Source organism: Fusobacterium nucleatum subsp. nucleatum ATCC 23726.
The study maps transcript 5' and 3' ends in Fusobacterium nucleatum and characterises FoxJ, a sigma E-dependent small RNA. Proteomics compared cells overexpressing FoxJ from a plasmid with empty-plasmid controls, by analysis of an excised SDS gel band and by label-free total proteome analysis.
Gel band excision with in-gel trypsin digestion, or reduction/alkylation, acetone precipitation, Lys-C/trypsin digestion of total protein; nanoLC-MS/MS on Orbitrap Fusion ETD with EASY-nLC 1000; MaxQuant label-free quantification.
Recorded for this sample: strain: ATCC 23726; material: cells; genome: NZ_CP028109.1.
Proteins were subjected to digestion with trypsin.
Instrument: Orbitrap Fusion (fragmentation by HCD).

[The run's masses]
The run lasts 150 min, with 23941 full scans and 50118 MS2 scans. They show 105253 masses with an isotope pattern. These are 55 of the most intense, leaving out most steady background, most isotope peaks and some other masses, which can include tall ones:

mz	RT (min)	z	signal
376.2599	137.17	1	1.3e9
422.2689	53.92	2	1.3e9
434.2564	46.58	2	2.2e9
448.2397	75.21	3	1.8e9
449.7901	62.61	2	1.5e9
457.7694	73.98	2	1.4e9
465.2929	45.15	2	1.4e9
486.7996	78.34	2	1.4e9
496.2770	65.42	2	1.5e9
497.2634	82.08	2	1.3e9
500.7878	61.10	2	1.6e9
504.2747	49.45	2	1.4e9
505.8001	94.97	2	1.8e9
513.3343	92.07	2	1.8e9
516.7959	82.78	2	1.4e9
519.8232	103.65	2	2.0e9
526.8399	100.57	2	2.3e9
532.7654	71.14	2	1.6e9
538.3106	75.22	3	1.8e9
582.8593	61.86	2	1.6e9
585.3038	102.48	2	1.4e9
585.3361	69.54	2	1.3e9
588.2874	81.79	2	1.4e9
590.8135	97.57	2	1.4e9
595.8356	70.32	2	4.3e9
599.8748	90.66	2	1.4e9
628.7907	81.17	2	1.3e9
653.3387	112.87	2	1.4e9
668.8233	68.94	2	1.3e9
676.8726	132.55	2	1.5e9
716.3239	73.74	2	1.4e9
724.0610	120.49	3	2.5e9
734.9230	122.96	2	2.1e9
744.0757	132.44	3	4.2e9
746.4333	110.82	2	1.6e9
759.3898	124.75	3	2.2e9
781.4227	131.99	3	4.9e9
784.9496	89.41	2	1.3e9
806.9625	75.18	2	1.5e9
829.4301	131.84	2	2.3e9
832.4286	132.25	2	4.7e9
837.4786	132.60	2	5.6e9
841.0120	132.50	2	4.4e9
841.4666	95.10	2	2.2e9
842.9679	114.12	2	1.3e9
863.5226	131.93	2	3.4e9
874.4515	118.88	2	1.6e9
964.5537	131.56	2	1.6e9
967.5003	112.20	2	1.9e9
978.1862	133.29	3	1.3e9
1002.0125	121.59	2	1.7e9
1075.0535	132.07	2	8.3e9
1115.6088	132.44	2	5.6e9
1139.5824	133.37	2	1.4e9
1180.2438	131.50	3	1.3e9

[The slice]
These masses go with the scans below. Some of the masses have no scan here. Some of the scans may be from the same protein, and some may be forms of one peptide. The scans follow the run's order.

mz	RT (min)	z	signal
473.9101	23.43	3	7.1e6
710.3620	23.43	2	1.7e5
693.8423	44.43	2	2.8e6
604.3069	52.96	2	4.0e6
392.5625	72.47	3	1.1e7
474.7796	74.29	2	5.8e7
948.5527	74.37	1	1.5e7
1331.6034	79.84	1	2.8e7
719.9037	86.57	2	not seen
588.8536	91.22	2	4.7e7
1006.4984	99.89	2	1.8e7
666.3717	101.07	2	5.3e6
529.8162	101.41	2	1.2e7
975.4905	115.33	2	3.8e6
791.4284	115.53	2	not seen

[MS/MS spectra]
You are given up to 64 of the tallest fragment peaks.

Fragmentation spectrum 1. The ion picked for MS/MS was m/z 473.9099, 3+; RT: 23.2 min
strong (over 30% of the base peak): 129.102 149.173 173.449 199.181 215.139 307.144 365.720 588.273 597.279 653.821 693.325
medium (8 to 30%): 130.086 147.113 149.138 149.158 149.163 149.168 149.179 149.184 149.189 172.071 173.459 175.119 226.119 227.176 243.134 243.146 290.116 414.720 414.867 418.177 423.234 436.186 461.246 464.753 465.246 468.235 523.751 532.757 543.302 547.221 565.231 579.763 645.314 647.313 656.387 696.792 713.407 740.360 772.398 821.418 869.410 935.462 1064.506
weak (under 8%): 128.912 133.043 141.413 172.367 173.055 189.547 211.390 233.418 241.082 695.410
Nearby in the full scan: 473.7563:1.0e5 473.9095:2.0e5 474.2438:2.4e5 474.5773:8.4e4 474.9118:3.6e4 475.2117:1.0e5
Fragment annotation:
129.102 → y1-H2O
130.086 → y1-NH3
133.043 → Imm-C(cam)
147.113 → y1
199.181 → a2
227.176 → b2
290.116 → y2-NH3
307.144 → y2
418.177 → y3-H2O
436.186 → y3
468.235 → y7^2
523.751 → y8-H2O^2
532.757 → y8^2
547.221 → y4-H2O
565.231 → y4
588.273 → y9-H2O^2
597.279 → y9^2
653.821 → y10^2
693.325 → y5
821.418 → y6
935.462 → y7
1064.506 → y8
Candidate sequences:
1. ILEENKKEEC(cam)K [confident]
From: Putative UDP-3-O-[3-hydroxymyristoyl] glucosamine N-acyltransferase (lpxD2, D5RFG9)

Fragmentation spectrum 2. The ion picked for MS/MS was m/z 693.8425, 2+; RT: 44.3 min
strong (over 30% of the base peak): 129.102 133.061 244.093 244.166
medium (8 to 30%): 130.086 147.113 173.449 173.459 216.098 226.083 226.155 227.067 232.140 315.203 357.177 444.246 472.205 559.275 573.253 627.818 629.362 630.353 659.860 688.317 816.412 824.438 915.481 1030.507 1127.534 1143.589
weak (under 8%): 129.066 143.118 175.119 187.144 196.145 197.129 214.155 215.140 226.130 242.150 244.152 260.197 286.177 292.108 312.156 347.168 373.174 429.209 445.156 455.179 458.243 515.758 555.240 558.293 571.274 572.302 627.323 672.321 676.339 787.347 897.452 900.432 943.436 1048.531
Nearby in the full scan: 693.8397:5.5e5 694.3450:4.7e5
Fragment annotation:
129.102 → y1-H2O
130.086 → y1-NH3
147.113 → y1
214.155 → internal QL-CO
216.098 → a2
226.083 → b2-H2O
226.155 → y2-H2O
227.067 → b2-NH3
242.150 → internal QL
244.093 → b2
244.166 → y2
315.203 → y3
357.177 → b3
373.174 → internal KED
444.246 → y4
445.156 → internal EDEA
455.179 → b4-NH3
458.243 → y8^2
472.205 → b4
515.758 → y9^2
559.275 → y5
571.274 → b5
572.302 → y10^2
627.323 → y11-H2O^2
627.818 → y11-NH3^2
688.317 → y6
816.412 → y7
915.481 → y8
943.436 → b8
1030.507 → y9
1143.589 → y10
Candidate sequences:
1. DQLDVKEDEAPK [confident]
From: NAD dependent epimerase/dehydratase family protein (HMPREF0397_1015, D5RCT0)

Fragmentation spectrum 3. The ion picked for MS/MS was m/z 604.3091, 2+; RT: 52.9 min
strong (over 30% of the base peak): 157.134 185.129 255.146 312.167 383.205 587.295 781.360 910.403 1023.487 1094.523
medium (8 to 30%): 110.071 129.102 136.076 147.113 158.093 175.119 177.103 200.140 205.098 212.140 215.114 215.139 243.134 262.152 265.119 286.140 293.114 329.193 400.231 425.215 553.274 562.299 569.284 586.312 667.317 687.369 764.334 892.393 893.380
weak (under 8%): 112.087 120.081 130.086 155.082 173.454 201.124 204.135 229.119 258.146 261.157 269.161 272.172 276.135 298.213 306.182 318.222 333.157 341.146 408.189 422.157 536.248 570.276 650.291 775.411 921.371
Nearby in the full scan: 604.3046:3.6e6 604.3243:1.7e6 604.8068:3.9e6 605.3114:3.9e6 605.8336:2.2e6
Fragment annotation:
112.087 → Imm-R-NH3
136.076 → Imm-Y
157.134 → a2
158.093 → y1-NH3
175.119 → y1
185.129 → b2
215.139 → internal LE-CO
243.134 → internal LE
262.152 → y2
298.213 → b3
408.189 → y3-NH3
425.215 → y3
536.248 → y4-NH3
553.274 → y4
650.291 → y5-NH3
667.317 → y5
764.334 → y6-NH3
781.360 → y6
892.393 → y7-H2O
893.380 → y7-NH3
910.403 → y7
1023.487 → y8
1094.523 → y9
Candidate sequences:
1. LALENNQYSR [confident]
From: NAD dependent epimerase/dehydratase family protein (HMPREF0397_1015, D5RCT0)

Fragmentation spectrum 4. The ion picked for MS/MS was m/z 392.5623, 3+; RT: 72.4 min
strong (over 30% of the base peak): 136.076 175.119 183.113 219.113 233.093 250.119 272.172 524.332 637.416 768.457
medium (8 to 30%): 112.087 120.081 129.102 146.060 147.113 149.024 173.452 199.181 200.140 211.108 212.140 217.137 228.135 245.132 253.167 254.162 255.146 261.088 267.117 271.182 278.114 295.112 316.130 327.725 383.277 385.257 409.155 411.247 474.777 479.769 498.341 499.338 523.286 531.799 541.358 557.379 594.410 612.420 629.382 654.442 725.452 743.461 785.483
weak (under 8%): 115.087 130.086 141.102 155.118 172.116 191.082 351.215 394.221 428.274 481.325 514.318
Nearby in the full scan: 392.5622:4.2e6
Fragment annotation:
112.087 → Imm-R-NH3
136.076 → Imm-Y
175.119 → y1
200.140 → a2
211.108 → b2-NH3
217.137 → internal MI-CO
228.135 → b2
245.132 → internal MI
250.119 → internal NY-CO
254.162 → y2-H2O
255.146 → y2-NH3
267.117 → internal YM-CO
271.182 → y4^2
272.172 → y2
278.114 → internal NY
295.112 → internal YM
327.725 → y5^2
383.277 → internal IIR
409.155 → internal NYM
411.247 → y3-NH3
428.274 → y3
474.777 → y7^2
514.318 → internal MIIR
523.286 → y8-NH3^2
524.332 → y4-NH3
531.799 → y8^2
541.358 → y4
637.416 → y5-NH3
654.442 → y5
768.457 → y6-NH3
785.483 → y6
Candidate sequences:
1. LNYMIIRPR [confident]
From: NAD dependent epimerase/dehydratase family protein (HMPREF0397_1015, D5RCT0)

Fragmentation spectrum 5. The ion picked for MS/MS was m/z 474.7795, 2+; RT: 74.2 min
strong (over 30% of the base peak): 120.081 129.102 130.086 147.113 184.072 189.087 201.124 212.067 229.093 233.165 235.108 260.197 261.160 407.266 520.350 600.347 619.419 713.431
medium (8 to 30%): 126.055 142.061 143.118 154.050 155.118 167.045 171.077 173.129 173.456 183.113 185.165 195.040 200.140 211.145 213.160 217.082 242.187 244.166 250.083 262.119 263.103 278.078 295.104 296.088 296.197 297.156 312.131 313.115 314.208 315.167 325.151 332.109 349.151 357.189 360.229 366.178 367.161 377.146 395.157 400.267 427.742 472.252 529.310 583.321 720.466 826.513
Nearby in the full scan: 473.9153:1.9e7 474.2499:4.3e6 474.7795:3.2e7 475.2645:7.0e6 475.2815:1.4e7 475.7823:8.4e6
Fragment annotation:
120.081 → Imm-F
129.102 → y1-H2O
130.086 → y1-NH3
147.113 → y1
212.067 → b2-NH3
229.093 → b2
242.187 → y2-H2O
260.197 → y2
296.197 → internal TVI-H2O
297.156 → internal NTV-H2O
312.131 → b3-H2O
313.115 → b3-NH3
314.208 → internal TVI
315.167 → internal NTV
360.229 → internal VIF
407.266 → y3
520.350 → y4
619.419 → y5
720.466 → y6
Candidate sequences:
1. NNTVIFLK [confident]
From: Putative UDP-3-O-[3-hydroxymyristoyl] glucosamine N-acyltransferase (lpxD2, D5RFG9)
Likely also present: SEDFNLLAERPK/3 at m/z 473.58, with b2 217.082, y2 244.166, b3 332.109, y3 400.267, y4 529.310, y5 600.347, y6 713.431, y7 826.513

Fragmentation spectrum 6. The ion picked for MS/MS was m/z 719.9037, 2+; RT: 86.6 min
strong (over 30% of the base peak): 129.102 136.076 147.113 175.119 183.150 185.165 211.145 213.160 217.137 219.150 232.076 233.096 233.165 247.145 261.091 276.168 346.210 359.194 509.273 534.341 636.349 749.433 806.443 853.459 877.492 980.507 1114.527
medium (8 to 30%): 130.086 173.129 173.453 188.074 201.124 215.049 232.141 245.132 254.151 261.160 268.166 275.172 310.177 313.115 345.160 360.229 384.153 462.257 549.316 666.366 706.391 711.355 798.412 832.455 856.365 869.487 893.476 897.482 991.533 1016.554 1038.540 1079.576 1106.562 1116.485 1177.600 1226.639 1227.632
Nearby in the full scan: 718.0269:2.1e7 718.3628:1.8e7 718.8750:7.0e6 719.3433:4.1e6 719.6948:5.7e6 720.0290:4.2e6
Fragment annotation:
129.102 → y1-H2O
130.086 → y1-NH3
136.076 → Imm-Y
147.113 → y1
185.165 → a2
201.124 → y2-NH3
213.160 → b2
275.172 → y3
346.210 → y4
360.229 → b3
509.273 → y5
806.443 → y8
893.476 → y9
980.507 → y10
1079.576 → y11
1226.639 → y12
Candidate sequences:
1. LVFVSSPSIYAGAK [confident]
From: NAD dependent epimerase/dehydratase family protein (HMPREF0397_1015, D5RCT0)

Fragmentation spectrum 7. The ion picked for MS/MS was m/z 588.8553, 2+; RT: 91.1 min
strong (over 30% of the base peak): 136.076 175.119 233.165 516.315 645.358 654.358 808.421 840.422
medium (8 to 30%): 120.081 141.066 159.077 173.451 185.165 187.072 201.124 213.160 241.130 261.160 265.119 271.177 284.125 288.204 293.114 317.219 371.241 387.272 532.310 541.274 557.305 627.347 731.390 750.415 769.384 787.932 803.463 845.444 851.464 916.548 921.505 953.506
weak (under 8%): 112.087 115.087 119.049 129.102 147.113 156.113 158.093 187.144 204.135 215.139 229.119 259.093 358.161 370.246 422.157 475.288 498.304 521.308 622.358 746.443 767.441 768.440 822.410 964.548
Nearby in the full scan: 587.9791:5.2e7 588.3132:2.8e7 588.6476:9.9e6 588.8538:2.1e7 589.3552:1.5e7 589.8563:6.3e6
Fragment annotation:
120.081 → Imm-F
129.102 → y1-H2O
147.113 → y1
185.165 → a2
204.135 → y2
213.160 → b2
317.219 → y3
521.308 → y5
622.358 → y6
750.415 → y8
851.464 → y9
964.548 → y10
Candidate sequences:
1. VLLTGATGFLGK [probable]
From: NAD dependent epimerase/dehydratase family protein (HMPREF0397_1015, D5RCT0)
Likely also present: ADLTRPADIYEEVIR/3 at m/z 587.65, with y1 175.119, b2 187.072, y2 288.204, y3 387.272, y4 516.315, b5 557.305, y5 645.358, b6 654.358, y6 808.421, b8 840.422, y7 921.505, b9 953.506

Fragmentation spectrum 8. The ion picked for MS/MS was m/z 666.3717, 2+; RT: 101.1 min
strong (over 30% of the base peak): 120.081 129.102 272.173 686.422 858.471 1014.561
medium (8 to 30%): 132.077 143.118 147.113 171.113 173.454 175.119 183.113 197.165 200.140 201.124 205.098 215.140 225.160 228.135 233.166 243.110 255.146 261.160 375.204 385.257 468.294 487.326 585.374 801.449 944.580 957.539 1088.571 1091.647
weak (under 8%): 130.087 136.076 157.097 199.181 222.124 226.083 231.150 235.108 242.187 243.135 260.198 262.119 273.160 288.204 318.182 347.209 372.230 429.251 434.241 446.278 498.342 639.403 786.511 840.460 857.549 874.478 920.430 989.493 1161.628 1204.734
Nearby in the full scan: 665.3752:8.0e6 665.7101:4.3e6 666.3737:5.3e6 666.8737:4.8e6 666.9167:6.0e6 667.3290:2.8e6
Fragment annotation:
120.081 → Imm-F
129.102 → internal GV-CO
143.118 → a2
157.097 → internal GV
171.113 → b2
175.119 → y1
183.113 → internal SI-H2O
201.124 → internal SI
205.098 → internal FG
233.166 → internal LF-CO
255.146 → y2-NH3
261.160 → internal LF
272.173 → y2
318.182 → b3
347.209 → a4
375.204 → b4
385.257 → y3
498.342 → y4
585.374 → y5
686.422 → y6
801.449 → y7
840.460 → y8-H2O
858.471 → y8
957.539 → y9
1014.561 → y10
1161.628 → y11
Candidate sequences:
1. GLFGVGDTSIIPR [confident]
From: NAD dependent epimerase/dehydratase family protein (HMPREF0397_1015, D5RCT0)
Likely also present: KLFSAVSLGGLLK/2 at m/z 666.92, with y1 147.113, b2 242.187, y2 260.198, y5 487.326, y8 786.511, y9 857.549, y10 944.580, y11 1091.647, y12 1204.734

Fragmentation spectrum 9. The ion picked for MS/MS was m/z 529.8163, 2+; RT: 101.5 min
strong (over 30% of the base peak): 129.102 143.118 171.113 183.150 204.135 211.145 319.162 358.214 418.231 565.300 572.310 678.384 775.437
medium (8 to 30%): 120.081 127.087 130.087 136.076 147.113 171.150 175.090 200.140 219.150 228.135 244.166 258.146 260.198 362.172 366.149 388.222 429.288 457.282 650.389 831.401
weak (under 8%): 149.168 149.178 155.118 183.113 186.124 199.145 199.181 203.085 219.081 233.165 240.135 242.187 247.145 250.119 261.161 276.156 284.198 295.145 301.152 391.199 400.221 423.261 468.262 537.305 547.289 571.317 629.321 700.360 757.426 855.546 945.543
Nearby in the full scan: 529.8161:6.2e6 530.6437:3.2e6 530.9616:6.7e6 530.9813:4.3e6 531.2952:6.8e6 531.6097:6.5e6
Fragment annotation:
120.081 → Imm-F
129.102 → y1-H2O
130.087 → y1-NH3
143.118 → a2
147.113 → y1
171.113 → b2
183.150 → internal IP-CO
186.124 → y2-H2O
204.135 → y2
211.145 → internal IP
219.150 → internal FV-CO
233.165 → internal LF-CO
247.145 → internal FV
261.161 → internal LF
284.198 → b3
301.152 → y3-H2O
319.162 → y3
358.214 → internal PLF
362.172 → internal FVD
388.222 → y7^2
400.221 → y4-H2O
418.231 → y4
457.282 → internal PLFV
547.289 → y5-H2O
565.300 → y5
572.310 → internal PLFVD
678.384 → y6
757.426 → y7-H2O
775.437 → y7
945.543 → y9
Candidate sequences:
1. IGIPLFVDGK [confident]
From: NAD dependent epimerase/dehydratase family protein (HMPREF0397_1015, D5RCT0)

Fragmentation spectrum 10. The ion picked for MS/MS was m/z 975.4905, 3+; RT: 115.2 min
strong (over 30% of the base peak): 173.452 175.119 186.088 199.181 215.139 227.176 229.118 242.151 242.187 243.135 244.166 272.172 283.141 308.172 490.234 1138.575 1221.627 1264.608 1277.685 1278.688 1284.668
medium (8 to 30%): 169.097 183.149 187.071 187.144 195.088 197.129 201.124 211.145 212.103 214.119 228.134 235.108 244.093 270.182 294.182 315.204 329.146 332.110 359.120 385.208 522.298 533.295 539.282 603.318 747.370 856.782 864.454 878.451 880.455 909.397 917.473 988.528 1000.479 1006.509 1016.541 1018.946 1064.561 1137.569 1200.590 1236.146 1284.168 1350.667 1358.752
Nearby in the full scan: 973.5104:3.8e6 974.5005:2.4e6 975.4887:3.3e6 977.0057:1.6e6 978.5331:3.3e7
Fragment annotation:
294.182 → y2
308.172 → b3
490.234 → y8^2
522.298 → b5
864.454 → y7
1221.627 → b11
1264.608 → y11
1350.667 → b12-H2O
Candidate sequences:
1. IGHTLIDENVEFYKGDIDNLDDLFK isolated at M+1 [likely]
From: NAD dependent epimerase/dehydratase family protein (HMPREF0397_1015, D5RCT0), if the peptide is right

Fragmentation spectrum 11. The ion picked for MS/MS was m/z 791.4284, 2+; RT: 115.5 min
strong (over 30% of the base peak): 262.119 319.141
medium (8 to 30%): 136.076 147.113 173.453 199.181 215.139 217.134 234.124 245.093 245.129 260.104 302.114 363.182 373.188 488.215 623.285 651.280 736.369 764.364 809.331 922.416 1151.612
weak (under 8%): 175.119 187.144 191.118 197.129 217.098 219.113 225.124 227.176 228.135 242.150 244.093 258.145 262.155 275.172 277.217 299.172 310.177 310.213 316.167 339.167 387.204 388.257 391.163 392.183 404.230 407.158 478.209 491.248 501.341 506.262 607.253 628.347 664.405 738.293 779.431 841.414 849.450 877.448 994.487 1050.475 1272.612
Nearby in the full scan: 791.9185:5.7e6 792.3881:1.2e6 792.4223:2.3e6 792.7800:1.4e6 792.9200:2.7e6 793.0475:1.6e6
Fragment annotation:
147.113 → y1
199.181 → a2
227.176 → b2
310.213 → b3-H2O
491.248 → y5
994.487 → y9
Candidate sequences:
1. ILTLFFNEIGTEGK [probable]
From: NAD dependent epimerase/dehydratase family protein (HMPREF0397_1015, D5RCT0)
Likely also present: NFGIPFQDYLLQK/2 at m/z 791.92, with b2 262.119, y2 275.172, b3 319.141, y3 388.257, y4 501.341, y5 664.405, y6 779.431, y9 1151.612

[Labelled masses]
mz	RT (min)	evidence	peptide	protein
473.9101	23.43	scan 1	ILEENKKEEC(cam)K	lpxD2
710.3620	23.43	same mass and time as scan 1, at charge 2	ILEENKKEEC(cam)K	lpxD2
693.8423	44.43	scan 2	DQLDVKEDEAPK	NAD dependent epimerase/dehydratase family protein (D5RCT0)
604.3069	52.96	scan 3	LALENNQYSR	NAD dependent epimerase/dehydratase family protein (D5RCT0)
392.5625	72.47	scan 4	LNYMIIRPR	NAD dependent epimerase/dehydratase family protein (D5RCT0)
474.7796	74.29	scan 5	NNTVIFLK	lpxD2
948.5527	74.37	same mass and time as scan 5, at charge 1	NNTVIFLK	lpxD2
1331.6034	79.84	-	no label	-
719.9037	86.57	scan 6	LVFVSSPSIYAGAK	NAD dependent epimerase/dehydratase family protein (D5RCT0)
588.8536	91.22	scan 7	VLLTGATGFLGK	NAD dependent epimerase/dehydratase family protein (D5RCT0)
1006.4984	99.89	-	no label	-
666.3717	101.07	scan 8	GLFGVGDTSIIPR	NAD dependent epimerase/dehydratase family protein (D5RCT0)
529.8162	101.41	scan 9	IGIPLFVDGK	NAD dependent epimerase/dehydratase family protein (D5RCT0)
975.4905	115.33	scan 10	IGHTLIDENVEFYKGDIDNLDDLFK isolated at M+1 (uncertain)	NAD dependent epimerase/dehydratase family protein (D5RCT0), if the peptide is right
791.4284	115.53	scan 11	ILTLFFNEIGTEGK	NAD dependent epimerase/dehydratase family protein (D5RCT0)

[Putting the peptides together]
- Scans 1 and 5: 2 peptides of Putative UDP-3-O-[3-hydroxymyristoyl] glucosamine N-acyltransferase (lpxD2, D5RFG9). These scans cover residues 34-41 and 93-103 of its 317 residues.
- Scans 2, 3, 4, 6, 7, 8, 9 and 11: 8 peptides of NAD dependent epimerase/dehydratase family protein (HMPREF0397_1015, D5RCT0). These scans cover residues 4-15, 107-132, 155-176, 184-193, 210-219 and 235-248 of its 328 residues. Scan 10 may belong here too.